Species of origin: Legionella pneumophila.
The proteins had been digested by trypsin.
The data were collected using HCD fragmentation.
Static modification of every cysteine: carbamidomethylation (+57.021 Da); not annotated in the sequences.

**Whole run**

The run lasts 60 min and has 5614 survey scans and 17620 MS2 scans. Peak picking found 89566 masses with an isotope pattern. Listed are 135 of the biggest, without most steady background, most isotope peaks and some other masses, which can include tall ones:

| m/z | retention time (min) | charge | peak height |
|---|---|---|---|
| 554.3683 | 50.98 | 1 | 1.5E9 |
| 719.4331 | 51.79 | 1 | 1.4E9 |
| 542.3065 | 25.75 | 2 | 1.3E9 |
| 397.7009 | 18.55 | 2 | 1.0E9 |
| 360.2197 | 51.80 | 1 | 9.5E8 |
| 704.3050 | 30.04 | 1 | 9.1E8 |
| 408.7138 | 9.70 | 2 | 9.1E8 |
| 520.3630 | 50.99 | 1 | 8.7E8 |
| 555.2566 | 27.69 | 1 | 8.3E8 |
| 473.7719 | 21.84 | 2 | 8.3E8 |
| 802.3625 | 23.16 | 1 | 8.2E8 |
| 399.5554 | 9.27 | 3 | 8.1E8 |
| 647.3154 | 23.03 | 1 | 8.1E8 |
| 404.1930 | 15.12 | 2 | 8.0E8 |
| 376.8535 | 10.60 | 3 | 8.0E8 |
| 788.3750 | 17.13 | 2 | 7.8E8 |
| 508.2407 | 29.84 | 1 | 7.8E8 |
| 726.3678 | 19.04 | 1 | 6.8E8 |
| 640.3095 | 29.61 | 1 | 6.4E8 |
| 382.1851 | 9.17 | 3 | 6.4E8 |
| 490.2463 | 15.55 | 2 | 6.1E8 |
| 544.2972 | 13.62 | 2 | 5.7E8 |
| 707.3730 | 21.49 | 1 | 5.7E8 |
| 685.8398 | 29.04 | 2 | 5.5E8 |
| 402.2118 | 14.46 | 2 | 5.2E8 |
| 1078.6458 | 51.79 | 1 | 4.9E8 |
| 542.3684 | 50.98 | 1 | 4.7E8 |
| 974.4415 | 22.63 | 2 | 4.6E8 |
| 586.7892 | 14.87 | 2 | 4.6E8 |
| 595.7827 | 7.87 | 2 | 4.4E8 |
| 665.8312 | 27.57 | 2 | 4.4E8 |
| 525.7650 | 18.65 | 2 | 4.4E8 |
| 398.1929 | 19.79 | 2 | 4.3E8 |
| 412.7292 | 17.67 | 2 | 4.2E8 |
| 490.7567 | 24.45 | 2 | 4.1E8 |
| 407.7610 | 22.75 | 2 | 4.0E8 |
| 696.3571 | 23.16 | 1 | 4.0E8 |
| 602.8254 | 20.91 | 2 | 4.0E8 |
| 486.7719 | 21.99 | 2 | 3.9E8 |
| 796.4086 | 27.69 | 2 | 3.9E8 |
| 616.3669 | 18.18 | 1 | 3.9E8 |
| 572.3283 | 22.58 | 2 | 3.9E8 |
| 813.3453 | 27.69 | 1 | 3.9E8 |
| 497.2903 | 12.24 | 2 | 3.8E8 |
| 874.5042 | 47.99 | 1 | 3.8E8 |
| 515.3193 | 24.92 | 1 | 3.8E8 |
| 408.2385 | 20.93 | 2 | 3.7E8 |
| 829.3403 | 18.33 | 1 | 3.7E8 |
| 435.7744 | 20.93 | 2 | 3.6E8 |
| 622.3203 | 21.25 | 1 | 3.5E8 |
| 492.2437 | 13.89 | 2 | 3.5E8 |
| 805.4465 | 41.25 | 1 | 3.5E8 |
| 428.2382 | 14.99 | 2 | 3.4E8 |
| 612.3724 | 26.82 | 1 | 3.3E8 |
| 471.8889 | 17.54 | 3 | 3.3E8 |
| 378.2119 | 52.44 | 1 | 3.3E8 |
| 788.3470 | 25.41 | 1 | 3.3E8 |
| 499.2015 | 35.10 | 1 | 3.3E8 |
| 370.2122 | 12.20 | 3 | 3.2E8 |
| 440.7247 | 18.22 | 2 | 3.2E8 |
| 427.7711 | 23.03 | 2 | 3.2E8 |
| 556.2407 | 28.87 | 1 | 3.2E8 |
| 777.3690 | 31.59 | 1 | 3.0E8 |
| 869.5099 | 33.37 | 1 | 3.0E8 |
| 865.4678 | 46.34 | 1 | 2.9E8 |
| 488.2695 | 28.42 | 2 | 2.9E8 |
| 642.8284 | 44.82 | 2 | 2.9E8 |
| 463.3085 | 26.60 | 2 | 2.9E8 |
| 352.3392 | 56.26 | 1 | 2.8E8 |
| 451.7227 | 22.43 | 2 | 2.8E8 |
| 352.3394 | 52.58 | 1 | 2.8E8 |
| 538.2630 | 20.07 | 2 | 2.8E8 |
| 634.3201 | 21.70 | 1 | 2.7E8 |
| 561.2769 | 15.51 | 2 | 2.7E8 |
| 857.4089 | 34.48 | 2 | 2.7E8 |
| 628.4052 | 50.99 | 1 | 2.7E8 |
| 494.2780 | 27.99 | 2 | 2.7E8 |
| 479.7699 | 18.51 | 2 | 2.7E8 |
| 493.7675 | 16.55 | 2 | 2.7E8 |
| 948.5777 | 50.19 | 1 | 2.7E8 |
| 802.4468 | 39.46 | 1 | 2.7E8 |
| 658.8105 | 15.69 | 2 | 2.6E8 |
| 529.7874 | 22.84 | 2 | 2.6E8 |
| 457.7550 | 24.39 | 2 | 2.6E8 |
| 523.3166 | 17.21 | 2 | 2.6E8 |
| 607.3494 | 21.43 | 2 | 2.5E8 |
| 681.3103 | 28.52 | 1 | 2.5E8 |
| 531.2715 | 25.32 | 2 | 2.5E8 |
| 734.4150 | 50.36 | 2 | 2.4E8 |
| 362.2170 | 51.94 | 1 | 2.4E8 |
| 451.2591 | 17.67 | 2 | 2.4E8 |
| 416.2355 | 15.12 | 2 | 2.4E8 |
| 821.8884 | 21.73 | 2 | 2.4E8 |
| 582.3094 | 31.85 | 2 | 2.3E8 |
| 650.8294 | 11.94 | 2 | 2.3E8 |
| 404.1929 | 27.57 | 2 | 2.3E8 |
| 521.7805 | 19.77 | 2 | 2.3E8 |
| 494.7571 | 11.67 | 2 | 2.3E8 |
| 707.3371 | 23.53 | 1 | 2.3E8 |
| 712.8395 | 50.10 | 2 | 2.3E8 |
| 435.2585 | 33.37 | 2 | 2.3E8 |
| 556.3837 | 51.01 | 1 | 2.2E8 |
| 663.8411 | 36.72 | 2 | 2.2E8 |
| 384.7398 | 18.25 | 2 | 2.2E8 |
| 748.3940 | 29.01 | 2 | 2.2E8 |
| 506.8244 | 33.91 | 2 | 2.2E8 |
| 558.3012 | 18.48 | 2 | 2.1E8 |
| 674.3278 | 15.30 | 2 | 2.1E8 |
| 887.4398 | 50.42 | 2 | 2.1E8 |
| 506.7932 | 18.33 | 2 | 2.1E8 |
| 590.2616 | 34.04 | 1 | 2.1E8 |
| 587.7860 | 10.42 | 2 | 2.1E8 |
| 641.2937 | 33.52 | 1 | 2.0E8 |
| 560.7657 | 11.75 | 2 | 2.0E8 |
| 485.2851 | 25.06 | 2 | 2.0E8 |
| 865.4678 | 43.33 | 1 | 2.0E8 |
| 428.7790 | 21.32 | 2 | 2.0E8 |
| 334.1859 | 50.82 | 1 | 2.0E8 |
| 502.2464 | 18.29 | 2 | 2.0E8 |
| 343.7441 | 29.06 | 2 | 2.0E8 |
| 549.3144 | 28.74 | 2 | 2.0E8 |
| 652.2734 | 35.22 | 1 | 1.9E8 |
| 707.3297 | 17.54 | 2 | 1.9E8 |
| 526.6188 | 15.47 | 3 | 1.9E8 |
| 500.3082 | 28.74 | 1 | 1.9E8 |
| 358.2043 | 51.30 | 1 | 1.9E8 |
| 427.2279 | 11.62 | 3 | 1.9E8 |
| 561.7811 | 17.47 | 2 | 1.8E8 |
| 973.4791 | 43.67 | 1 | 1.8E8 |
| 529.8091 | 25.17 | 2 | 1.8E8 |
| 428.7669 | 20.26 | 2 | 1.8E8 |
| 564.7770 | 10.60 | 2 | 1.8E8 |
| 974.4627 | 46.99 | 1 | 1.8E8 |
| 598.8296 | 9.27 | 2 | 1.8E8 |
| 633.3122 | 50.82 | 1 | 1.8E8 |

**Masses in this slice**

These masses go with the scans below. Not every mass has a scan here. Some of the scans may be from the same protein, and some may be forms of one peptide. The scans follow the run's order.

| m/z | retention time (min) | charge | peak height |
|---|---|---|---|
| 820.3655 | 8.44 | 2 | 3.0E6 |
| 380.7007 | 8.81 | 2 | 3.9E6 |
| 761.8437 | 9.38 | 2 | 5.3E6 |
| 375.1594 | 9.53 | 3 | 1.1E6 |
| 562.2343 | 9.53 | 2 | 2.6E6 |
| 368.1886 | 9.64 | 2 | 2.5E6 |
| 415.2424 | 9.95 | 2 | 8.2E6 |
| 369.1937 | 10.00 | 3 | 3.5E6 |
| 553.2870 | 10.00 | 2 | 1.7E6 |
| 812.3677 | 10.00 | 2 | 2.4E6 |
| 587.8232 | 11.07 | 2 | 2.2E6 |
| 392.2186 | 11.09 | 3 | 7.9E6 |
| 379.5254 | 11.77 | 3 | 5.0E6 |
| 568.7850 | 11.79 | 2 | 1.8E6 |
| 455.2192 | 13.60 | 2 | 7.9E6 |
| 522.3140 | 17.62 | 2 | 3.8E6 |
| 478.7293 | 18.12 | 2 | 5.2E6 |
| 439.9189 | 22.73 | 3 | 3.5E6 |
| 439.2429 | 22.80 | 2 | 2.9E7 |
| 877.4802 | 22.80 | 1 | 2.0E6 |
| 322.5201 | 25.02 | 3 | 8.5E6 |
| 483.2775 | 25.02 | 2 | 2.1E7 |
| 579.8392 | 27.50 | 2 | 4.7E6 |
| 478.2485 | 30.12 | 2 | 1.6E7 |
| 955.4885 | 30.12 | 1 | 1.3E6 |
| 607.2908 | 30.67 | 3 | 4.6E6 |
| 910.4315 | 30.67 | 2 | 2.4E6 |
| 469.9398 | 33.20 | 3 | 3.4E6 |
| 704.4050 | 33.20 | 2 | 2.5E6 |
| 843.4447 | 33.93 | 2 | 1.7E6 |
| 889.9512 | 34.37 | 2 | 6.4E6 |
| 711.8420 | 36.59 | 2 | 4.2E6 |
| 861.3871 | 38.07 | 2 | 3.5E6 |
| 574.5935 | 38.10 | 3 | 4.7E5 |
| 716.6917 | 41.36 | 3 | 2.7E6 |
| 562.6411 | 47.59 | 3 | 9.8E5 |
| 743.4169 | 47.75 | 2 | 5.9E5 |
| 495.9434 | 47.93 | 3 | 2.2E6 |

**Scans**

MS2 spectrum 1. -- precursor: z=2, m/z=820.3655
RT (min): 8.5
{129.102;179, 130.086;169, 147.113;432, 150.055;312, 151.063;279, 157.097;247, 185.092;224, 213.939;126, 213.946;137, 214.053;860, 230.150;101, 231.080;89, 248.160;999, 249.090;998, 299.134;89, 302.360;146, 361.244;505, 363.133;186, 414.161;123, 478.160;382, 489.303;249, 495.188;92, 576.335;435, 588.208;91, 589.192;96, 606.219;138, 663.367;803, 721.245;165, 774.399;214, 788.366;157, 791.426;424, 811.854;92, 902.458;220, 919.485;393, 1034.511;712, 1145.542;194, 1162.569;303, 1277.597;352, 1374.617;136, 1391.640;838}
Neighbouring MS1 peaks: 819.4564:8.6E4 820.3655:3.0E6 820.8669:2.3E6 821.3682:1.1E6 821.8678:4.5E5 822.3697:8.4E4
Candidate: TM(+15.99)NDQDQQSSQITK, near certain, 99%
Source protein: RNA polymerase sigma factor RpoD (rpoD, A0A2S6F425)
Matched peaks: 129.102 y(1)-H2O; 130.086 y(1)-NH3; 147.113 y(1); 185.092 b(2)-CH4SO; 230.150 y(2)-H2O; 231.080 b(2)-H2O; 248.160 y(2); 249.090 b(2); 299.134 b(3)-CH4SO; 361.244 y(3); 363.133 b(3); 414.161 b(4)-CH4SO; 478.160 b(4); 489.303 y(4); 576.335 y(5); 588.208 b(5)-H2O; 589.192 b(5)-NH3; 606.219 b(5); 663.367 y(6); 721.245 b(6); 774.399 y(7)-NH3; 788.366 p-CH4SO^2+; 791.426 y(7); 811.854 p-NH3^2+; 902.458 y(8)-NH3; 919.485 y(8); 1034.511 y(9); 1145.542 y(10)-NH3; 1162.569 y(10); 1277.597 y(11); 1374.617 y(12)-NH3; 1391.640 y(12)

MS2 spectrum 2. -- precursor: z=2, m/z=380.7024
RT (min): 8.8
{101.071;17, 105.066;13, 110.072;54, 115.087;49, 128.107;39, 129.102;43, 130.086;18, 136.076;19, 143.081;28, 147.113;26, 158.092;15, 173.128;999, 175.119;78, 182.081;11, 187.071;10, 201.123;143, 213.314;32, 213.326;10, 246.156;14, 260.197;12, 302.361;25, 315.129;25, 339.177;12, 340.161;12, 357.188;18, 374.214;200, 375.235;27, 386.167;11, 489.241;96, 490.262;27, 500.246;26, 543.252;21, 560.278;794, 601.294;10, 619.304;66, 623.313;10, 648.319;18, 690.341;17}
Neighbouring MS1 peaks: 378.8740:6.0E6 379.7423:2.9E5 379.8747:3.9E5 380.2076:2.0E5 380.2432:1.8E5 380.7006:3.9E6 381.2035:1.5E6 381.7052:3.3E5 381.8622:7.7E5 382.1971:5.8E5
Candidate: SIADQAR, near certain, 99%
Source protein: RNA polymerase sigma factor RpoD (rpoD, A0A2S6F425)
Matched peaks: 101.071 imm(Q); 158.092 y(1)-NH3; 173.128 a(2); 175.119 y(1); 187.071 internal AD; 201.123 b(2); 246.156 y(2); 315.129 internal ADQ; 357.188 y(3)-NH3; 374.214 y(3); 386.167 internal ADQA; 489.241 y(4); 543.252 y(5)-NH3; 560.278 y(5)

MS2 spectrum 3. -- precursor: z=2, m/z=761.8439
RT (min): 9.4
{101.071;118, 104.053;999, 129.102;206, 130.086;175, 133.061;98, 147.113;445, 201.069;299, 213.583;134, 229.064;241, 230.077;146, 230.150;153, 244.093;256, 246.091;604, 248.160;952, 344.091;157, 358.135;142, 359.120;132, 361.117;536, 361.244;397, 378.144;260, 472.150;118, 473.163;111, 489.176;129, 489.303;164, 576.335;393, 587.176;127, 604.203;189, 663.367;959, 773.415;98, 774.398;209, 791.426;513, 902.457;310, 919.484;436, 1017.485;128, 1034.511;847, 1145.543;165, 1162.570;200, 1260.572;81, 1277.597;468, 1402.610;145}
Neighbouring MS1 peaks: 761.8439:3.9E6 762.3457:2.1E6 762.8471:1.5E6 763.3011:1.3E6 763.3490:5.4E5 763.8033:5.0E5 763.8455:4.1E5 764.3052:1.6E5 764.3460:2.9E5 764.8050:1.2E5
Compared with scan 1, this peptide measures about 117.04 Da lighter. The peaks in common include scan 1's y(4), y(5), y(6), y(7), y(8), y(9), y(10) and y(11). Shifted by that mass: that scan's b(3) to 246.091 (b(2) here), b(4) to 361.117 (b(3) here), b(5) to 489.176 (b(4) here), b(6) to 604.203 (b(5) here).
Candidate: MNDQDQQSSQITK, near certain, 99%
Source protein: RNA polymerase sigma factor RpoD (rpoD, A0A2S6F425)
Matched peaks: 101.071 imm(Q); 104.053 imm(M); 129.102 y(1)-H2O; 130.086 y(1)-NH3; 147.113 y(1); 229.064 b(2)-NH3; 230.077 internal ND; 230.150 y(2)-H2O; 244.093 internal DQ; 246.091 b(2); 248.160 y(2); 344.091 b(3)-NH3; 358.135 internal NDQ; 359.120 internal DQD; 361.117 b(3); 361.244 y(3); 472.150 b(4)-NH3; 473.163 internal NDQD; 489.176 b(4); 489.303 y(4); 576.335 y(5); 587.176 b(5)-NH3; 604.203 b(5); 663.367 y(6); 773.415 y(7)-H2O; 774.398 y(7)-NH3; 791.426 y(7); 902.457 y(8)-NH3; 919.484 y(8); 1017.485 y(9)-NH3; 1034.511 y(9); 1145.543 y(10)-NH3; 1162.570 y(10); 1260.572 y(11)-NH3; 1277.597 y(11)

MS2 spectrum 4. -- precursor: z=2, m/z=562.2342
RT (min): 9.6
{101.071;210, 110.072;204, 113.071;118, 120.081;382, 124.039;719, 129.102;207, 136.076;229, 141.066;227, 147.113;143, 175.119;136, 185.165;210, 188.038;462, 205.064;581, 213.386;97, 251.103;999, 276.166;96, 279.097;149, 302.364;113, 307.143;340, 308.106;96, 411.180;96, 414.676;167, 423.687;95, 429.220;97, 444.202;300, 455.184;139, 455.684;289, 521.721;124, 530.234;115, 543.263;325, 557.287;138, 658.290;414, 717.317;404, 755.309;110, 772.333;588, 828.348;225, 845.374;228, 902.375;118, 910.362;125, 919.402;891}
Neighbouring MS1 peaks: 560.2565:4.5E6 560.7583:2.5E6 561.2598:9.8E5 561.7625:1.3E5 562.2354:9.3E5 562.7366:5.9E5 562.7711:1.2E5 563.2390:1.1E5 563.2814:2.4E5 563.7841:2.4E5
Candidate: DYQCIHCK, very likely, 90%
Source protein: 27 kDa outer membrane protein (dsbA_2, A0A128ZWM7)
Matched peaks: 101.071 imm(Q); 110.072 imm(H); 129.102 y(1)-H2O; 136.076 imm(Y); 147.113 y(1); 251.103 a(2); 279.097 b(2); 307.143 y(2); 411.180 internal CIH; 414.676 y(6)-NH3^2+; 444.202 y(3); 557.287 y(4); 717.317 y(5); 828.348 y(6)-NH3; 845.374 y(6)

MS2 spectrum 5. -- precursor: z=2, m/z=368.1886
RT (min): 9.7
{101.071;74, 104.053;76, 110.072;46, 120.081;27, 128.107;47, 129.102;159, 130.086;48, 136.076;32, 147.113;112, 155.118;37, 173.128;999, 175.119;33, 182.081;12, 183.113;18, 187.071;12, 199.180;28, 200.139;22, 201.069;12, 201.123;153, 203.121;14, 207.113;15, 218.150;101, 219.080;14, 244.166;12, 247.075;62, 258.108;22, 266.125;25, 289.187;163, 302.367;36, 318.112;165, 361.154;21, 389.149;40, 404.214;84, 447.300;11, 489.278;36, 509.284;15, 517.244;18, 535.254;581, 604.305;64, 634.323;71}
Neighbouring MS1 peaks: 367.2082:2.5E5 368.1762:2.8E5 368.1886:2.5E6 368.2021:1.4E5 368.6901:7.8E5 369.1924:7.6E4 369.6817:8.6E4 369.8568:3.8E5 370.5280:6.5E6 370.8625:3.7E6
Candidate: TVMDAAK, near certain, 99%
Source protein: 27 kDa outer membrane protein (dsbA_2, A0A128ZWM7)
Matched peaks: 104.053 imm(M); 129.102 y(1)-H2O; 130.086 y(1)-NH3; 147.113 y(1); 173.128 a(2); 183.113 b(2)-H2O; 187.071 internal DA; 200.139 y(2)-H2O; 201.123 b(2); 218.150 y(2); 219.080 internal MD-CO; 247.075 internal MD; 258.108 internal DAA; 289.187 y(3); 318.112 internal MDA; 389.149 internal MDAA; 404.214 y(4); 517.244 y(5)-H2O; 535.254 y(5); 634.323 y(6)

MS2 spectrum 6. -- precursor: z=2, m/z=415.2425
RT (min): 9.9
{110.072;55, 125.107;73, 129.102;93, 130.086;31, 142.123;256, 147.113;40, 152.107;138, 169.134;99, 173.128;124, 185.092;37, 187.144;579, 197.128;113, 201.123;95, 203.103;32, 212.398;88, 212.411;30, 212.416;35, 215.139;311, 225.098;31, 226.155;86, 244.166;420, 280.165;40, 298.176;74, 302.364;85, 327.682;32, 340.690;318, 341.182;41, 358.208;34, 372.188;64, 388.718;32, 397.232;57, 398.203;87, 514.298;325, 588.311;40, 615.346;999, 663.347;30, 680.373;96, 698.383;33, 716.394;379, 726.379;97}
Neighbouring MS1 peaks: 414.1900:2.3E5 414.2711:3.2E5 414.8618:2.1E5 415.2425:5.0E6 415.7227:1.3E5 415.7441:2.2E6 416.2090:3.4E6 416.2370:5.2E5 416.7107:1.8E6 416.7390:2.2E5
Candidate: LTTVGNPK, near certain, 98%
Source protein: 27 kDa outer membrane protein (dsbA_2, A0A128ZWM7)
Matched peaks: 129.102 y(1)-H2O; 130.086 y(1)-NH3; 147.113 y(1); 173.128 internal TV-CO; 185.092 internal TT-H2O; 187.144 a(2); 197.128 b(2)-H2O; 201.123 internal TV; 203.103 internal TT; 215.139 b(2); 226.155 y(2)-H2O; 244.166 y(2); 298.176 b(3)-H2O; 341.182 y(3)-NH3; 358.208 y(3); 372.188 internal TVGN; 398.203 y(4)-NH3; 514.298 y(5); 615.346 y(6); 698.383 y(7)-H2O; 716.394 y(7)

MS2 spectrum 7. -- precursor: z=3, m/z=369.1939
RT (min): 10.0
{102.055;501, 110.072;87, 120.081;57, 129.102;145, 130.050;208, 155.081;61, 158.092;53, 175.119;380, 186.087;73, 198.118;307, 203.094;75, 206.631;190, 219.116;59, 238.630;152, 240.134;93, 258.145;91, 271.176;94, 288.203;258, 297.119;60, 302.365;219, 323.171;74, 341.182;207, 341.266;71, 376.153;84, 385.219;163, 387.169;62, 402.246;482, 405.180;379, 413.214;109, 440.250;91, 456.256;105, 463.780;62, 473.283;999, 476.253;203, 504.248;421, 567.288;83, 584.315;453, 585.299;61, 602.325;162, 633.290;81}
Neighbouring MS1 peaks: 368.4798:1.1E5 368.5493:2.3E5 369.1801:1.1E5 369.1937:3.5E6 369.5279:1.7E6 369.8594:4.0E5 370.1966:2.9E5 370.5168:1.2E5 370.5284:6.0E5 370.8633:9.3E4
Candidate: KEM(+15.99)VEANLR, near certain, 99%
Source protein: RNA polymerase sigma factor RpoD (rpoD, A0A2S6F425)
Matched peaks: 102.055 imm(E); 158.092 y(1)-NH3; 175.119 y(1); 186.087 internal AN; 203.094 b(3)^2+; 240.134 b(2)-H2O; 258.145 b(2); 271.176 y(2)-NH3; 288.203 y(2); 341.182 b(3)-CH4SO; 376.153 internal EM(+15.99)V; 385.219 y(3)-NH3; 387.169 b(3)-H2O; 402.246 y(3); 405.180 b(3); 440.250 b(4)-CH4SO; 456.256 y(4)-NH3; 473.283 y(4); 476.253 a(4); 504.248 b(4); 584.315 y(5)-H2O; 585.299 y(5)-NH3; 602.325 y(5); 633.290 b(5)

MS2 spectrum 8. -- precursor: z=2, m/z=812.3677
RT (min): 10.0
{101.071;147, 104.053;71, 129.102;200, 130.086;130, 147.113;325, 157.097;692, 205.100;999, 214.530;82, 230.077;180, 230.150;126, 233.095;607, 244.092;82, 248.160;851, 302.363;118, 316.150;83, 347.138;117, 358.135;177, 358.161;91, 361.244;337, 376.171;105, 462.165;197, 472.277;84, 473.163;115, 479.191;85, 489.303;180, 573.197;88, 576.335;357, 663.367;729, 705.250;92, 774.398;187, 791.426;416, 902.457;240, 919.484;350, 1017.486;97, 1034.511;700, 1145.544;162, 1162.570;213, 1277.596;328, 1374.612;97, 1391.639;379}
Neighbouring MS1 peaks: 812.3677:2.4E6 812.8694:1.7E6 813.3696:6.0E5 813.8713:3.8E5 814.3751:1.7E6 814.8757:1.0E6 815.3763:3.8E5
Compared with scan 1, the neutral mass is about 16.00 Da lighter. The peaks in common include scan 1's y(5), y(6), y(7), y(8), y(9), y(10), y(11) and y(12). Shifted by that mass: that scan's b(2) to 233.095, b(3) to 347.138, b(4) to 462.165, b(6) to 705.250.
Candidate: TMNDQDQQSSQITK, near certain, 99%
Source protein: RNA polymerase sigma factor RpoD (rpoD, A0A2S6F425)
Matched peaks: 101.071 imm(Q); 104.053 imm(M); 129.102 y(1)-H2O; 130.086 y(1)-NH3; 147.113 y(1); 205.100 a(2); 230.077 internal ND; 230.150 y(2)-H2O; 233.095 b(2); 244.092 internal DQ; 248.160 y(2); 347.138 b(3); 358.135 internal NDQ; 361.244 y(3); 462.165 b(4); 472.277 y(4)-NH3; 473.163 internal NDQD; 489.303 y(4); 573.197 b(5)-NH3; 576.335 y(5); 663.367 y(6); 705.250 b(6); 774.398 y(7)-NH3; 791.426 y(7); 902.457 y(8)-NH3; 919.484 y(8); 1017.486 y(9)-NH3; 1034.511 y(9); 1145.544 y(10)-NH3; 1162.570 y(10); 1277.596 y(11); 1374.612 y(12)-NH3; 1391.639 y(12)

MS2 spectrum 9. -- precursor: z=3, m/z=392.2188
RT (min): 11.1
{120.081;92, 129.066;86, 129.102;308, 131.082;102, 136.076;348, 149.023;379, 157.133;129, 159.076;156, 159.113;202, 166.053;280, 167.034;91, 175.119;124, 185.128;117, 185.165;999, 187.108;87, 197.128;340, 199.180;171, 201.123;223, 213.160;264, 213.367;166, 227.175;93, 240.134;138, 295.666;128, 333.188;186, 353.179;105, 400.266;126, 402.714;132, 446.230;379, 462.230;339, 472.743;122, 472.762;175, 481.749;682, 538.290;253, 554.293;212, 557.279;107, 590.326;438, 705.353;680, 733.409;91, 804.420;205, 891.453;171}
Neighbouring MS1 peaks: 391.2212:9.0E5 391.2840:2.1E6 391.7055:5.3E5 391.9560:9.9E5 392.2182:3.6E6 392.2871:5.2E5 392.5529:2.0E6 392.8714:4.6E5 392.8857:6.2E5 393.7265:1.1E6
Candidate: VLASVDKETGR, near certain, 99%
Source protein: RNA polymerase sigma factor RpoD (rpoD, A0A2S6F425)
Matched peaks: 131.082 internal AS-CO; 157.133 internal LA-CO; 159.076 internal AS; 159.113 internal SV-CO; 175.119 y(1); 185.128 internal LA; 185.165 a(2); 187.108 internal SV; 213.160 b(2); 295.666 y(5)^2+; 333.188 y(3); 353.179 y(6)^2+; 402.714 y(7)^2+; 446.230 y(8)^2+; 462.230 y(4); 472.743 y(9)-H2O^2+; 481.749 y(9)^2+; 538.290 y(10)^2+; 590.326 y(5); 705.353 y(6); 804.420 y(7); 891.453 y(8)

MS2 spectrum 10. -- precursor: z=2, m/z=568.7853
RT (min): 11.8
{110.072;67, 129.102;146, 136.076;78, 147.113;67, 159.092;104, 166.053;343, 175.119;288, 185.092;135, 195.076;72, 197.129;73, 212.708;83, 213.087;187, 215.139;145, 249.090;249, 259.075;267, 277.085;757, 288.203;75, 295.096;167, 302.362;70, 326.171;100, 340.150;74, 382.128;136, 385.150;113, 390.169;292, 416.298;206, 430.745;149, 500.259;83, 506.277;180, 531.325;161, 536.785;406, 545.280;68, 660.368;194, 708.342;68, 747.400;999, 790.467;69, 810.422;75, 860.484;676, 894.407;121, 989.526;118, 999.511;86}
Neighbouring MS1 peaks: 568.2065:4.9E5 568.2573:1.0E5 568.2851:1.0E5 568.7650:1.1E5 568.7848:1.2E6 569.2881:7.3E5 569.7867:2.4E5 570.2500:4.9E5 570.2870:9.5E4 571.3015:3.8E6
Candidate: M(+15.99)ELSEDKIR, near certain, 99%
Source protein: RNA polymerase sigma factor RpoD (rpoD, A0A2S6F425)
Matched peaks: 175.119 y(1); 213.087 b(2)-CH4SO; 249.090 a(2); 259.075 b(2)-H2O; 277.085 b(2); 288.203 y(2); 326.171 b(3)-CH4SO; 390.169 b(3); 416.298 y(3); 430.745 y(7)^2+; 531.325 y(4); 536.785 p-CH4SO^2+; 660.368 y(5); 747.400 y(6); 860.484 y(7); 989.526 y(8)

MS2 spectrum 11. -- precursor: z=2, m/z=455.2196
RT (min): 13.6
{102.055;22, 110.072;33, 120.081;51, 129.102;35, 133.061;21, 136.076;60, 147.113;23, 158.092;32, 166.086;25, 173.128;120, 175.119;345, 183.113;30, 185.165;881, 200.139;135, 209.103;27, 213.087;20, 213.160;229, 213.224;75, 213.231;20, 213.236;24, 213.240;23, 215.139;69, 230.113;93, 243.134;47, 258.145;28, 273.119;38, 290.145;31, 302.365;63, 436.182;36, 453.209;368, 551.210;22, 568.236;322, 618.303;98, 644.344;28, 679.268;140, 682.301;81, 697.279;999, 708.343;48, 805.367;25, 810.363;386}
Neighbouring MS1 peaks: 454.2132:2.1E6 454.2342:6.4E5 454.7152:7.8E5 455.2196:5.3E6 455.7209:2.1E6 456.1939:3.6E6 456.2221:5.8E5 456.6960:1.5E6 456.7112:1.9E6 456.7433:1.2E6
Candidate: VLEDYDR, near certain, 99%
Source protein: RNA polymerase sigma factor RpoD (rpoD, A0A2S6F425)
Matched peaks: 102.055 imm(E); 136.076 imm(Y); 158.092 y(1)-NH3; 175.119 y(1); 185.165 a(2); 213.160 b(2); 215.139 internal LE-CO; 243.134 internal LE; 273.119 y(2)-NH3; 290.145 y(2); 436.182 y(3)-NH3; 453.209 y(3); 551.210 y(4)-NH3; 568.236 y(4); 679.268 y(5)-H2O; 697.279 y(5); 810.363 y(6)

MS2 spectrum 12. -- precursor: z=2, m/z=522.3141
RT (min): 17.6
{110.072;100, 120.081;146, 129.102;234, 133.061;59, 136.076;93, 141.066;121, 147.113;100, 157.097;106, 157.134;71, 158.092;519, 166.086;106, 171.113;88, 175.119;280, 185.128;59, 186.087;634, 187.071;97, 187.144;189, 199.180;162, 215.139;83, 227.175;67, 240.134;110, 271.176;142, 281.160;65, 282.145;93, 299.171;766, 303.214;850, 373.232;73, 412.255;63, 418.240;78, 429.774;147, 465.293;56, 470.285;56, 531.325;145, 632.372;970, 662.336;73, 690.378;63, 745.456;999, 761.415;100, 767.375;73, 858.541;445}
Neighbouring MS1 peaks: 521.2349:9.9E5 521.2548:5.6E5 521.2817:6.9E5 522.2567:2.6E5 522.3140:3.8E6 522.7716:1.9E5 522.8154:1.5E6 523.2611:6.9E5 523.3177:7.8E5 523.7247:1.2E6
Candidate: NALITIDKR, near certain, 99%
Source protein: 27 kDa outer membrane protein (dsbA_2, A0A128ZWM7)
Matched peaks: 157.134 internal AL-CO; 158.092 a(2); 175.119 y(1); 185.128 internal AL; 186.087 b(2); 187.144 internal IT-CO; 199.180 internal LI-CO; 215.139 internal IT; 227.175 internal LI; 271.176 a(3); 281.160 b(3)-H2O; 282.145 b(3)-NH3; 299.171 b(3); 303.214 y(2); 373.232 y(6)^2+; 412.255 b(4); 418.240 y(3); 429.774 y(7)^2+; 465.293 y(8)^2+; 531.325 y(4); 632.372 y(5); 745.456 y(6); 858.541 y(7)

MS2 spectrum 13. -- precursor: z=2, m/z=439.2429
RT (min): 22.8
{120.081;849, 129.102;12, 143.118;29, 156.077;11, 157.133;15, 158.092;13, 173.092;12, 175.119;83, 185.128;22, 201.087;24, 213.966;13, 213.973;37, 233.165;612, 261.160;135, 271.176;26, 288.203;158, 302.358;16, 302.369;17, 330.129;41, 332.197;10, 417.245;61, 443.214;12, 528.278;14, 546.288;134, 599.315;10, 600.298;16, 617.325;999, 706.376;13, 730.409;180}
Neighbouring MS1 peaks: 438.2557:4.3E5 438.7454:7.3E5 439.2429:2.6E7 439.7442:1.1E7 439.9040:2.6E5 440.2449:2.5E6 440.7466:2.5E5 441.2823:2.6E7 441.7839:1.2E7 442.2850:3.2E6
Candidate: FLAEEIR, near certain, 99%
Source protein: RNA polymerase sigma factor RpoD (rpoD, A0A2S6F425)
Matched peaks: 120.081 imm(F); 157.133 internal LA-CO; 158.092 y(1)-NH3; 173.092 internal AE-CO; 175.119 y(1); 185.128 internal LA; 201.087 internal AE; 233.165 a(2); 261.160 b(2); 271.176 y(2)-NH3; 288.203 y(2); 330.129 internal AEE; 332.197 b(3); 417.245 y(3); 443.214 internal LAEE; 528.278 y(4)-H2O; 546.288 y(4); 599.315 y(5)-H2O; 600.298 y(5)-NH3; 617.325 y(5); 730.409 y(6)

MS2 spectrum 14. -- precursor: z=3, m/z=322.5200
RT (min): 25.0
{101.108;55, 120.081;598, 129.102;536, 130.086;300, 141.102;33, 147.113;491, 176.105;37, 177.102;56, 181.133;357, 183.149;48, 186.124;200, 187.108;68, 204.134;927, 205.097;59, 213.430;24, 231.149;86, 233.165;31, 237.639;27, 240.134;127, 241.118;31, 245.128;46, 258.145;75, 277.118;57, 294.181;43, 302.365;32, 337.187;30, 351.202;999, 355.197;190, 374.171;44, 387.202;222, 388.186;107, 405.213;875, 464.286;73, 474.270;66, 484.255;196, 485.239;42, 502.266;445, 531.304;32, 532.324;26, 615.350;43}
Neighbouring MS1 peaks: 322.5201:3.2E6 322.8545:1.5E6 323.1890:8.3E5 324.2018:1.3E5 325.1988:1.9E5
Candidate: KEFPIFGK, near certain, 99%
Source protein: 27 kDa outer membrane protein (dsbA_2, A0A128ZWM7)
Matched peaks: 101.108 a(1); 120.081 imm(F); 129.102 y(1)-H2O; 130.086 y(1)-NH3; 147.113 y(1); 176.105 y(3)^2+; 177.102 internal FG-CO; 186.124 y(2)-H2O; 187.108 y(2)-NH3; 204.134 y(2); 205.097 internal FG; 240.134 b(2)-H2O; 241.118 b(2)-NH3; 245.128 internal FP; 258.145 b(2); 277.118 internal EF; 351.202 y(3); 374.171 internal EFP; 387.202 b(3)-H2O; 388.186 b(3)-NH3; 405.213 b(3); 464.286 y(4); 474.270 a(4); 484.255 b(4)-H2O; 485.239 b(4)-NH3; 502.266 b(4); 615.350 b(5)

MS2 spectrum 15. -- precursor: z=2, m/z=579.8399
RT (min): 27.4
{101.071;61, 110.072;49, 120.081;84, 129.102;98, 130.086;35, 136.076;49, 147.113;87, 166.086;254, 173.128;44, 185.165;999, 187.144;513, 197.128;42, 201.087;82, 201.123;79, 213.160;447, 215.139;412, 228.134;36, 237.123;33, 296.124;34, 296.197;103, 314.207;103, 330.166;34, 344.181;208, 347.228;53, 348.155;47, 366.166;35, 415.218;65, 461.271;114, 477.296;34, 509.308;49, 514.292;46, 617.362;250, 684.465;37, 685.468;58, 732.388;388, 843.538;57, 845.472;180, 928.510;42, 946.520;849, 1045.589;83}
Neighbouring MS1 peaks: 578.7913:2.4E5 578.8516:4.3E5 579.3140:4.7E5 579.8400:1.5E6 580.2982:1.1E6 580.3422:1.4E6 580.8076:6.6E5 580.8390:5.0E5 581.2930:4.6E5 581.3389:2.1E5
Candidate: IVTLDGVNSIK, near certain, 99%
Source protein: HlyD family efflux transporter periplasmic adaptor subunit (JBK99_12960, A0AAN5Q3K6)
Matched peaks: 129.102 y(1)-H2O; 130.086 y(1)-NH3; 147.113 y(1); 173.128 internal VT-CO; 185.165 a(2); 187.144 internal TL-CO; 197.128 internal TL-H2O; 201.123 internal VT; 213.160 b(2); 215.139 internal TL; 296.197 b(3)-H2O; 314.207 b(3); 330.166 internal TLD; 347.228 y(3); 461.271 y(4); 514.292 y(10)-H2O^2+; 617.362 y(6); 732.388 y(7); 845.472 y(8); 928.510 y(9)-H2O; 946.520 y(9); 1045.589 y(10)

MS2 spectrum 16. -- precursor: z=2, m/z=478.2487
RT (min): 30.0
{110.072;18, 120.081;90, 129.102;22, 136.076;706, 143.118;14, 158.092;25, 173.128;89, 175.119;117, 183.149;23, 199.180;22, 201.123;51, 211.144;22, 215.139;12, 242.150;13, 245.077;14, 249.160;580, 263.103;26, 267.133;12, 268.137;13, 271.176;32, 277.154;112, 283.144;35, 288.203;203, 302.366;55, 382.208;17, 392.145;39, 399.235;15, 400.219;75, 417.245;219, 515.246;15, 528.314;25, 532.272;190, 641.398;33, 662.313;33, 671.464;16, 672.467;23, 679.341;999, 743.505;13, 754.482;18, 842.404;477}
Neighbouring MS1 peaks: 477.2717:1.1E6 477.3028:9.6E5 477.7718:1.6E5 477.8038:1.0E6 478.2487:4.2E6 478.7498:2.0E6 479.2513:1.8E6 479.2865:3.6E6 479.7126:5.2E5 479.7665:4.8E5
Candidate: IYFDELR, near certain, 99%
Source protein: RNA polymerase sigma factor RpoD (rpoD, A0A2S6F425)
Matched peaks: 120.081 imm(F); 136.076 imm(Y); 158.092 y(1)-NH3; 175.119 y(1); 245.077 internal DE; 249.160 a(2); 263.103 internal FD; 271.176 y(2)-NH3; 277.154 b(2); 288.203 y(2); 392.145 internal FDE; 399.235 y(3)-H2O; 400.219 y(3)-NH3; 417.245 y(3); 515.246 y(4)-NH3; 532.272 y(4); 662.313 y(5)-NH3; 679.341 y(5); 842.404 y(6)

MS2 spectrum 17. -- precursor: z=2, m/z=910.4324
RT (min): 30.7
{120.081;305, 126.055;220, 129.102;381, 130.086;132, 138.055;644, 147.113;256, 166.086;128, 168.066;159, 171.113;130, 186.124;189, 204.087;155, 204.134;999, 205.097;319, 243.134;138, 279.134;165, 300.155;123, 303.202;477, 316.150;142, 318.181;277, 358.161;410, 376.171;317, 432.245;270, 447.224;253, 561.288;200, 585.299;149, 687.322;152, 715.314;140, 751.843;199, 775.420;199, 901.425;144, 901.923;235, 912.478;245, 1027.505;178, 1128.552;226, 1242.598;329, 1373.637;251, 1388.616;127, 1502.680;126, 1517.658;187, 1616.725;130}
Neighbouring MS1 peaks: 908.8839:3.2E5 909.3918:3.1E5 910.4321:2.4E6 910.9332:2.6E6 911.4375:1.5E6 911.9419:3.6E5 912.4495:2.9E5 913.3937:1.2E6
Candidate: FGIEMNTDHTLEEVGK, near certain, 99%
Source protein: RNA polymerase sigma factor RpoD (rpoD, A0A2S6F425)
Matched peaks: 120.081 imm(F); 129.102 y(1)-H2O; 130.086 y(1)-NH3; 147.113 y(1); 171.113 internal GI; 186.124 y(2)-H2O; 204.134 y(2); 205.097 b(2); 243.134 internal IE; 300.155 internal GIE; 303.202 y(3); 318.181 b(3); 358.161 internal EEV; 432.245 y(4); 447.224 b(4); 561.288 y(5); 687.322 y(12)^2+; 751.843 y(13)^2+; 775.420 y(7); 901.425 p-H2O^2+; 901.923 p-NH3^2+; 912.478 y(8); 1027.505 y(9); 1128.552 y(10); 1242.598 y(11); 1373.637 y(12); 1388.616 b(12); 1502.680 y(13); 1517.658 b(13); 1616.725 b(14)

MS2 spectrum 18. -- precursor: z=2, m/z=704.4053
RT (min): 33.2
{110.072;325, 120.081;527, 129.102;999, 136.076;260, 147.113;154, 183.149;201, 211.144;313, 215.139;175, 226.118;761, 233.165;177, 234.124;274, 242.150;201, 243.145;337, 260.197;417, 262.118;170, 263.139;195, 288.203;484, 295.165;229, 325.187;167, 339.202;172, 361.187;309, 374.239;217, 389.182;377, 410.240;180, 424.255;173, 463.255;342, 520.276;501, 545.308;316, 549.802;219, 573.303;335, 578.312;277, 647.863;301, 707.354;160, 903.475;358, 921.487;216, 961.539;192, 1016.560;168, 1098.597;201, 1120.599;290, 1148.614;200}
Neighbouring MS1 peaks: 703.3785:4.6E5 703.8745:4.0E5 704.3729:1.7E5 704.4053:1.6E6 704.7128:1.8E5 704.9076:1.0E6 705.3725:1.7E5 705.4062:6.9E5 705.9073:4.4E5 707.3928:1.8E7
Candidate: IPVHMIETINKL, near certain, 98%
Source protein: RNA polymerase sigma factor RpoD (rpoD, A0A2S6F425)
Matched peaks: 110.072 imm(H); 183.149 a(2); 211.144 b(2); 260.197 y(2); 374.239 y(3); 549.802 y(9)^2+; 578.312 b(5); 647.863 y(11)^2+; 707.354 internal PVHMIE; 903.475 b(8)-H2O; 921.487 b(8); 961.539 y(8); 1016.560 b(9)-H2O; 1098.597 y(9); 1148.614 b(10)

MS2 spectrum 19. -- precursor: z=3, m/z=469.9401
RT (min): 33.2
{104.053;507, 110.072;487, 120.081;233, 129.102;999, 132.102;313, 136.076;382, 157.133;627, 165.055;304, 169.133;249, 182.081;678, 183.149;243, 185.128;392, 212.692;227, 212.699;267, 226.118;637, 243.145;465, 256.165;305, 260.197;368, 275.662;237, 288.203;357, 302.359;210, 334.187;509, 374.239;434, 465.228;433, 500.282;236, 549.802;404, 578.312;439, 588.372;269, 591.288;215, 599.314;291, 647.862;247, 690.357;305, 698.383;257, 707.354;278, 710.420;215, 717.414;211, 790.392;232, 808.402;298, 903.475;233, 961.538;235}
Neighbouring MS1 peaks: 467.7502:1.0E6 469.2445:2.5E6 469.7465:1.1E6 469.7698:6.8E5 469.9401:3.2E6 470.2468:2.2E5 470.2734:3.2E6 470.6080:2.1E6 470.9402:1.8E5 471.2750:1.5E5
The same neutral mass as scan 18, in a different charge state and at about the same time. Recurring here: scan 18's b(5), y(2), y(3), y(8), y(9)^2+ and y(11)^2+.
Candidate: IPVHMIETINKL, near certain, 99%
Source protein: RNA polymerase sigma factor RpoD (rpoD, A0A2S6F425)
Matched peaks: 104.053 imm(M); 110.072 imm(H); 132.102 y(1); 183.149 a(2); 260.197 y(2); 334.187 internal PVH; 374.239 y(3); 465.228 internal PVHM; 549.802 y(9)^2+; 578.312 b(5); 588.372 y(5); 647.862 y(11)^2+; 707.354 internal PVHMIE; 717.414 y(6); 903.475 b(8)-H2O; 961.538 y(8)

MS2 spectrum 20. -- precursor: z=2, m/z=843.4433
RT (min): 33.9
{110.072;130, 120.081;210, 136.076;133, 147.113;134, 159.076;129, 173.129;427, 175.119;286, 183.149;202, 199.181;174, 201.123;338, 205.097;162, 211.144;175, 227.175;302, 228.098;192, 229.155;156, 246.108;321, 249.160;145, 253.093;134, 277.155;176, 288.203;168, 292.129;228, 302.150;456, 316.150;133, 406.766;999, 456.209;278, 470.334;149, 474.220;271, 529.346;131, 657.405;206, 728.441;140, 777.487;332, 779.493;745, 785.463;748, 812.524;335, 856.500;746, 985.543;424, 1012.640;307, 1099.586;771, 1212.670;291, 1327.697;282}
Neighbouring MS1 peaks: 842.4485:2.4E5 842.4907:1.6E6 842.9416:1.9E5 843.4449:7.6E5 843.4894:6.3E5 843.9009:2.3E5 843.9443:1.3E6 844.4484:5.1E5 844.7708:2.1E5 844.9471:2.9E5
Candidate: TGSLDLNEAGAQQLLR, near certain, 99%
Source protein: Dot/Icm T4SS effector MavG (mavG, A0AAN5PG08)
Matched peaks: 159.076 b(2); 173.129 internal SL-CO; 175.119 y(1); 199.181 internal LL-CO; 201.123 internal SL; 227.175 internal LL; 228.098 b(3)-H2O; 246.108 b(3); 288.203 y(2); 316.150 internal SLD; 456.209 b(5)-H2O; 474.220 b(5); 529.346 y(4); 657.405 y(5); 728.441 y(6); 785.463 y(7); 856.500 y(8); 985.543 y(9); 1099.586 y(10); 1212.670 y(11); 1327.697 y(12)

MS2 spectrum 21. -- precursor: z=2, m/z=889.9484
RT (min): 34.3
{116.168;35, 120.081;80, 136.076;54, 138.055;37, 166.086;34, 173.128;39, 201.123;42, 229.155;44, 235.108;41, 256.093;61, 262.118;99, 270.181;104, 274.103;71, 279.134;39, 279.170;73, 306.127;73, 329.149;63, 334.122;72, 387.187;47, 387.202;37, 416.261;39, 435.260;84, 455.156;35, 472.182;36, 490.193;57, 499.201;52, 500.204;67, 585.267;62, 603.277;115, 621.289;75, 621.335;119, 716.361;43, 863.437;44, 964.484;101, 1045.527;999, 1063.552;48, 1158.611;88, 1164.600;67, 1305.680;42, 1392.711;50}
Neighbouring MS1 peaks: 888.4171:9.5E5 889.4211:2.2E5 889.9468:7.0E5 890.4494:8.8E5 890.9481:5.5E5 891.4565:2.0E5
Candidate: GSEISFIPGATSEQSLR, very likely, 90%
Source protein: 27 kDa outer membrane protein (dsbA_2, A0A128ZWM7)
Matched peaks: 120.081 imm(F); 173.128 internal IS-CO; 201.123 internal IS; 235.108 internal SF; 256.093 b(3)-H2O; 274.103 b(3); 387.187 b(4); 603.277 b(6)-H2O; 621.289 b(6); 716.361 b(7)-H2O; 1045.527 y(10); 1158.611 y(11); 1305.680 y(12); 1392.711 y(13)

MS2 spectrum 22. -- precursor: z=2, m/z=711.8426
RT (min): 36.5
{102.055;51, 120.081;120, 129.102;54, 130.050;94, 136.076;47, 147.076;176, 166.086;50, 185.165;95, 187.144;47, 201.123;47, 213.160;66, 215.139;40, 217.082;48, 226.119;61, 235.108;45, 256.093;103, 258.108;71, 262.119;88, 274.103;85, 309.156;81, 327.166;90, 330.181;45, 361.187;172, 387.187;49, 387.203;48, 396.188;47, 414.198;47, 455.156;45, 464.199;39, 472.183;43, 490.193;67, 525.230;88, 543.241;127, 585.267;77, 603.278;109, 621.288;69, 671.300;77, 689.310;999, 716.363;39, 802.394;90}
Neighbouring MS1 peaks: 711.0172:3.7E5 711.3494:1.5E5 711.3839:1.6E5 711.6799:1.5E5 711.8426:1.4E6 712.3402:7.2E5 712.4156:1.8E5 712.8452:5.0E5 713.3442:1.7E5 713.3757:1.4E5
Relative to scan 21, the neutral mass is about 356.21 Da lighter. The peaks in common include scan 21's b(3), b(4) and b(6). Moved by the same mass: that scan's y(10) to 689.310 (y(7) here), y(11) to 802.394 (y(8) here).
Candidate: GSEISFIPGATSEQ, very likely, 90%
Source protein: 27 kDa outer membrane protein (dsbA_2, A0A128ZWM7)
Matched peaks: 102.055 imm(E); 120.081 imm(F); 130.050 y(1)-NH3; 147.076 y(1); 201.123 internal IS; 217.082 internal SE; 226.119 internal PGA; 235.108 internal SF; 256.093 b(3)-H2O; 258.108 y(2)-H2O; 274.103 b(3); 327.166 internal PGAT; 387.187 b(4); 414.198 internal PGATS; 464.199 y(4); 543.241 internal PGATSE; 603.278 b(6)-H2O; 621.288 b(6); 671.300 y(7)-H2O; 689.310 y(7); 716.363 b(7)-H2O; 802.394 y(8)

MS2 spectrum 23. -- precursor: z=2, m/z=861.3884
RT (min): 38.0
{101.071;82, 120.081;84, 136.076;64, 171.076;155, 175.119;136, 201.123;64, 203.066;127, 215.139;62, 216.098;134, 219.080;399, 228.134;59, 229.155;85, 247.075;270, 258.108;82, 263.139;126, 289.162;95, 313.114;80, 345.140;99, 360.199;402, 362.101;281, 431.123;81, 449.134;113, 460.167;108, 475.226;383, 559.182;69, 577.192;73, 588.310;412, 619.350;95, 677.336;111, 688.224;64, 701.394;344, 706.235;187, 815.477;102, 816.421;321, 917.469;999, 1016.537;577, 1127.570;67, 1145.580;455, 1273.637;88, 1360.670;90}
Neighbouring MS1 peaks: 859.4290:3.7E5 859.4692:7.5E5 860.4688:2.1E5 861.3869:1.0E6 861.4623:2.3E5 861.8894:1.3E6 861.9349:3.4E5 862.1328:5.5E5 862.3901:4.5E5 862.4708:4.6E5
Candidate: DMDSQEVTDILDANR, near certain, 99%
Source protein: 27 kDa outer membrane protein (dsbA_2, A0A128ZWM7)
Matched peaks: 101.071 imm(Q); 175.119 y(1); 201.123 internal VT; 203.066 internal DS; 216.098 internal SQ; 219.080 a(2); 247.075 b(2); 258.108 internal QE; 289.162 y(2); 345.140 internal SQE; 360.199 y(3); 362.101 b(3); 431.123 b(4)-H2O; 449.134 b(4); 460.167 internal DSQE; 475.226 y(4); 559.182 b(5)-H2O; 577.192 b(5); 588.310 y(5); 688.224 b(6)-H2O; 701.394 y(6); 706.235 b(6); 816.421 y(7); 917.469 y(8); 1016.537 y(9); 1127.570 y(10)-H2O; 1145.580 y(10); 1273.637 y(11); 1360.670 y(12)

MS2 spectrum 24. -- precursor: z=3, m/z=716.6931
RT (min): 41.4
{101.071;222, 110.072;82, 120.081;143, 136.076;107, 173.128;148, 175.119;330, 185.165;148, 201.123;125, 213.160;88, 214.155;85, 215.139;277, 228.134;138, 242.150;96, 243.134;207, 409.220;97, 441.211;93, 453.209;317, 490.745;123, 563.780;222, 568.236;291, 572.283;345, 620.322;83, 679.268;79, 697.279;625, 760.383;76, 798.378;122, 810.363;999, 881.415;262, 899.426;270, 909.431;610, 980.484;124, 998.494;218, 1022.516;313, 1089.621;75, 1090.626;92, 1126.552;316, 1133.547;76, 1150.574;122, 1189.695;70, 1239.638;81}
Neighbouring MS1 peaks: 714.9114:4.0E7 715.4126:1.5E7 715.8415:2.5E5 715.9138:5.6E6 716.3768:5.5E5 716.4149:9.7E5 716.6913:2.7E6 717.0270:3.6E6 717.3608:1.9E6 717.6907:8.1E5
Relative to scan 11, the neutral mass is about 1238.63 Da heavier. The peaks in common include that scan's y(1), y(3), y(4), y(5) and y(6).
Candidate: SLAHYPETVQLVLEDYDR, near certain, 99%
Source protein: RNA polymerase sigma factor RpoD (rpoD, A0A2S6F425)
Matched peaks: 101.071 imm(Q); 110.072 imm(H); 136.076 imm(Y); 173.128 a(2); 175.119 y(1); 185.165 internal LV-CO; 201.123 b(2); 213.160 internal LV; 214.155 internal QL-CO; 215.139 internal LE-CO; 228.134 internal VQ; 242.150 internal QL; 243.134 internal LE; 409.220 b(4); 441.211 b(8)-H2O^2+; 453.209 y(3); 490.745 b(9)-H2O^2+; 563.780 b(10)^2+; 568.236 y(4); 572.283 b(5); 620.322 b(11)^2+; 679.268 y(5)-H2O; 697.279 y(5); 798.378 b(7); 810.363 y(6); 881.415 b(8)-H2O; 899.426 b(8); 909.431 y(7); 980.484 b(9)-H2O; 998.494 b(9); 1022.516 y(8); 1126.552 b(10); 1133.547 y(9)-NH3; 1150.574 y(9); 1239.638 b(11)

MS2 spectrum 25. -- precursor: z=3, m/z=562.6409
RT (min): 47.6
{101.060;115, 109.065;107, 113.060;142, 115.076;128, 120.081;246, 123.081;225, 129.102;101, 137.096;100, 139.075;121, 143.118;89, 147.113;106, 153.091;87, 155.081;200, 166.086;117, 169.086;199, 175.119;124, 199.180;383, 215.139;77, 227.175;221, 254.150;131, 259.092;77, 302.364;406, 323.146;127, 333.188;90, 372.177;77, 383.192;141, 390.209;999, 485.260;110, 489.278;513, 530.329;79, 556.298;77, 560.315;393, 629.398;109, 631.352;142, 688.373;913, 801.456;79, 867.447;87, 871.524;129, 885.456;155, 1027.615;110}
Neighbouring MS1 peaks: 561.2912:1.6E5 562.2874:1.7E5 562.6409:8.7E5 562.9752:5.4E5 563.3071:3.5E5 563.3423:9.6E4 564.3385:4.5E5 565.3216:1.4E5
Candidate: LIEELADTLGAAVGASR, near certain, 99%
Source protein: Electron transfer flavoprotein subunit alpha (I8Y58_000467, A0AAN5R3L3)
Matched peaks: 175.119 y(1); 199.180 a(2); 215.139 internal TL; 227.175 b(2); 259.092 internal EE; 333.188 y(3); 372.177 internal IEE; 390.209 y(4); 485.260 b(4); 489.278 y(5); 560.315 y(6); 631.352 y(7); 688.373 y(8); 801.456 y(9); 867.447 b(8)-H2O; 885.456 b(8)

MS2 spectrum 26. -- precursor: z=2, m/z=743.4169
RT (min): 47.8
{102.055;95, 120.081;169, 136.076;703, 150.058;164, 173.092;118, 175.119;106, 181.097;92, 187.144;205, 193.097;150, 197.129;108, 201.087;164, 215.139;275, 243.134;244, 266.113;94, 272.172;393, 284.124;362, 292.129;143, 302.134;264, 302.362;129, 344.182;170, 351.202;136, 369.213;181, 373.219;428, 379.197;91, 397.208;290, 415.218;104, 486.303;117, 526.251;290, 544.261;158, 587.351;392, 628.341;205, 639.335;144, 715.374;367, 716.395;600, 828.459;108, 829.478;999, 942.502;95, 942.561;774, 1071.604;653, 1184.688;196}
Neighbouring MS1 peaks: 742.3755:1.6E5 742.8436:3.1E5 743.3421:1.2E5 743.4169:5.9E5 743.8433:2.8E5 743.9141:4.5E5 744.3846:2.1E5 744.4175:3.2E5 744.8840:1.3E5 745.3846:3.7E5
Candidate: EATLEILETLTPR, very likely, 90%
Source protein: RNA polymerase sigma factor RpoD (rpoD, A0A2S6F425)
Matched peaks: 102.055 a(1); 173.092 a(2); 175.119 y(1); 187.144 internal TL-CO; 197.129 internal TL-H2O; 201.087 b(2); 215.139 internal TL; 243.134 internal LE; 272.172 y(2); 284.124 b(3)-H2O; 302.134 b(3); 344.182 internal TLE; 373.219 y(3); 397.208 b(4)-H2O; 415.218 b(4); 486.303 y(4); 526.251 b(5)-H2O; 544.261 b(5); 587.351 y(5); 639.335 b(6)-H2O; 716.395 y(6); 829.478 y(7); 942.561 y(8); 1071.604 y(9); 1184.688 y(10)

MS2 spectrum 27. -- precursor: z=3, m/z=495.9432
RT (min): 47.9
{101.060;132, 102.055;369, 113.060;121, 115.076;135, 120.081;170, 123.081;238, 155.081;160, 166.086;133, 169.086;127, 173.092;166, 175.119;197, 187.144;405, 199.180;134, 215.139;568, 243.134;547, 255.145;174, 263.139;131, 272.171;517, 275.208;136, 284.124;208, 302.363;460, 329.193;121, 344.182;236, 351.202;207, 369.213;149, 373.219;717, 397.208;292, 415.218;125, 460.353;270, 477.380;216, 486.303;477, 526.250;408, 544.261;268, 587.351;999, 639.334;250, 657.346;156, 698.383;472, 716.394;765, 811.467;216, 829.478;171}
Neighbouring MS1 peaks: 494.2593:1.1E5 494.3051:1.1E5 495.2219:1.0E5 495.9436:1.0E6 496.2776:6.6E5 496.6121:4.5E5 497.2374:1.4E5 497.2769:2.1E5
Same neutral mass as scan 26, at another charge and at about the same time. Recurring here: that scan's b(5), y(1), y(2), y(3), y(4), y(5), y(6) and y(7).
Candidate: EATLEILETLTPR, near certain, 99%
Source protein: RNA polymerase sigma factor RpoD (rpoD, A0A2S6F425)
Matched peaks: 102.055 a(1); 173.092 a(2); 175.119 y(1); 187.144 internal TL-CO; 215.139 internal TL; 243.134 internal LE; 255.145 y(2)-NH3; 272.171 y(2); 284.124 b(3)-H2O; 344.182 internal TLE; 373.219 y(3); 397.208 b(4)-H2O; 415.218 b(4); 486.303 y(4); 526.250 b(5)-H2O; 544.261 b(5); 587.351 y(5); 639.334 b(6)-H2O; 657.346 b(6); 698.383 y(6)-H2O; 716.394 y(6); 811.467 y(7)-H2O; 829.478 y(7)

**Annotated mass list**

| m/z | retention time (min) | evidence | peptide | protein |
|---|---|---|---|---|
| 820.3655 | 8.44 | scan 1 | TM(+15.99)NDQDQQSSQITK | rpoD |
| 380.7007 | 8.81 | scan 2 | SIADQAR | rpoD |
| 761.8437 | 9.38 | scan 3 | MNDQDQQSSQITK | rpoD |
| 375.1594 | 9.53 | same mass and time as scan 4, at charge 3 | DYQCIHCK | 27 kDa outer membrane protein (A0A128ZWM7) |
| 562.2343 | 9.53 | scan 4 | DYQCIHCK | 27 kDa outer membrane protein (A0A128ZWM7) |
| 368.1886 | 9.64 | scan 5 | TVMDAAK | 27 kDa outer membrane protein (A0A128ZWM7) |
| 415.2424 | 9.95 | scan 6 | LTTVGNPK | 27 kDa outer membrane protein (A0A128ZWM7) |
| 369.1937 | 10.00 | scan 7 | KEM(+15.99)VEANLR | rpoD |
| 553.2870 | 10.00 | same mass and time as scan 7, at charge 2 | KEM(+15.99)VEANLR | rpoD |
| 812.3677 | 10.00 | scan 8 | TMNDQDQQSSQITK | rpoD |
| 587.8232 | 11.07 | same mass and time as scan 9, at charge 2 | VLASVDKETGR | rpoD |
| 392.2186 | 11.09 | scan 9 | VLASVDKETGR | rpoD |
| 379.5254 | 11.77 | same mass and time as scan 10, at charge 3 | M(+15.99)ELSEDKIR | rpoD |
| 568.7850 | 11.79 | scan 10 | M(+15.99)ELSEDKIR | rpoD |
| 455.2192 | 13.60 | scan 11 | VLEDYDR | rpoD |
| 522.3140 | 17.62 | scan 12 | NALITIDKR | 27 kDa outer membrane protein (A0A128ZWM7) |
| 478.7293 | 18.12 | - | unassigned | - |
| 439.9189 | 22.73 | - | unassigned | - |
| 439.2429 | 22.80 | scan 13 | FLAEEIR | rpoD |
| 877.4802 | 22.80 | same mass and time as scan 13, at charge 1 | FLAEEIR | rpoD |
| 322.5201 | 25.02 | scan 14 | KEFPIFGK | 27 kDa outer membrane protein (A0A128ZWM7) |
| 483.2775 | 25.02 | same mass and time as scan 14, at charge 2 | KEFPIFGK | 27 kDa outer membrane protein (A0A128ZWM7) |
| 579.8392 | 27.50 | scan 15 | IVTLDGVNSIK | HlyD family efflux transporter periplasmic adaptor subunit (A0AAN5Q3K6) |
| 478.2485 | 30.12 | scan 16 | IYFDELR | rpoD |
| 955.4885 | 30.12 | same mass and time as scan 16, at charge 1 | IYFDELR | rpoD |
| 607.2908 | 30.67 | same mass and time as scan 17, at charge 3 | FGIEMNTDHTLEEVGK | rpoD |
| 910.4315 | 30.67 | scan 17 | FGIEMNTDHTLEEVGK | rpoD |
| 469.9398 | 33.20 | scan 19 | IPVHMIETINKL | rpoD |
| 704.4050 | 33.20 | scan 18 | IPVHMIETINKL | rpoD |
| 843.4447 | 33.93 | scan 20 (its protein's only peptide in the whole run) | TGSLDLNEAGAQQLLR | mavG (rests on one peptide) |
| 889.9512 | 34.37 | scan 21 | GSEISFIPGATSEQSLR | 27 kDa outer membrane protein (A0A128ZWM7) |
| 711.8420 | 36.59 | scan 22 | GSEISFIPGATSEQ | 27 kDa outer membrane protein (A0A128ZWM7) |
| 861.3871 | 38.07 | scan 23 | DMDSQEVTDILDANR | 27 kDa outer membrane protein (A0A128ZWM7) |
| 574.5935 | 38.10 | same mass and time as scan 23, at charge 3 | DMDSQEVTDILDANR | 27 kDa outer membrane protein (A0A128ZWM7) |
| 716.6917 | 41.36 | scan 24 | SLAHYPETVQLVLEDYDR | rpoD |
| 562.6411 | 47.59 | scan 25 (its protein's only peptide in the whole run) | LIEELADTLGAAVGASR | Electron transfer flavoprotein subunit alpha (A0AAN5R3L3) (rests on one peptide) |
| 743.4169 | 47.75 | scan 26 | EATLEILETLTPR | rpoD |
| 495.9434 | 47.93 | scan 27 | EATLEILETLTPR | rpoD |

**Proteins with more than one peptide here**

- Scans 1, 2, 3, 7, 8, 9, 10, 11, 13, 16, 17, 18, 19, 24, 26 and 27: 13 peptides of RNA polymerase sigma factor RpoD (rpoD, A0A2S6F425). These scans cover residues 4-17, 88-98, 138-162, 224-230, 384-392, 449-455, 459-470, 494-502, 549-561 and 570-585 of its 623 residues.
- Scans 4, 5, 6, 12, 14, 21, 22 and 23: 8 peptides of 27 kDa outer membrane protein (dsbA_2, A0A128ZWM7). These scans cover residues 89-96, 106-113, 134-141, 164-172, 177-183, 195-209 and 236-252 of its 261 residues.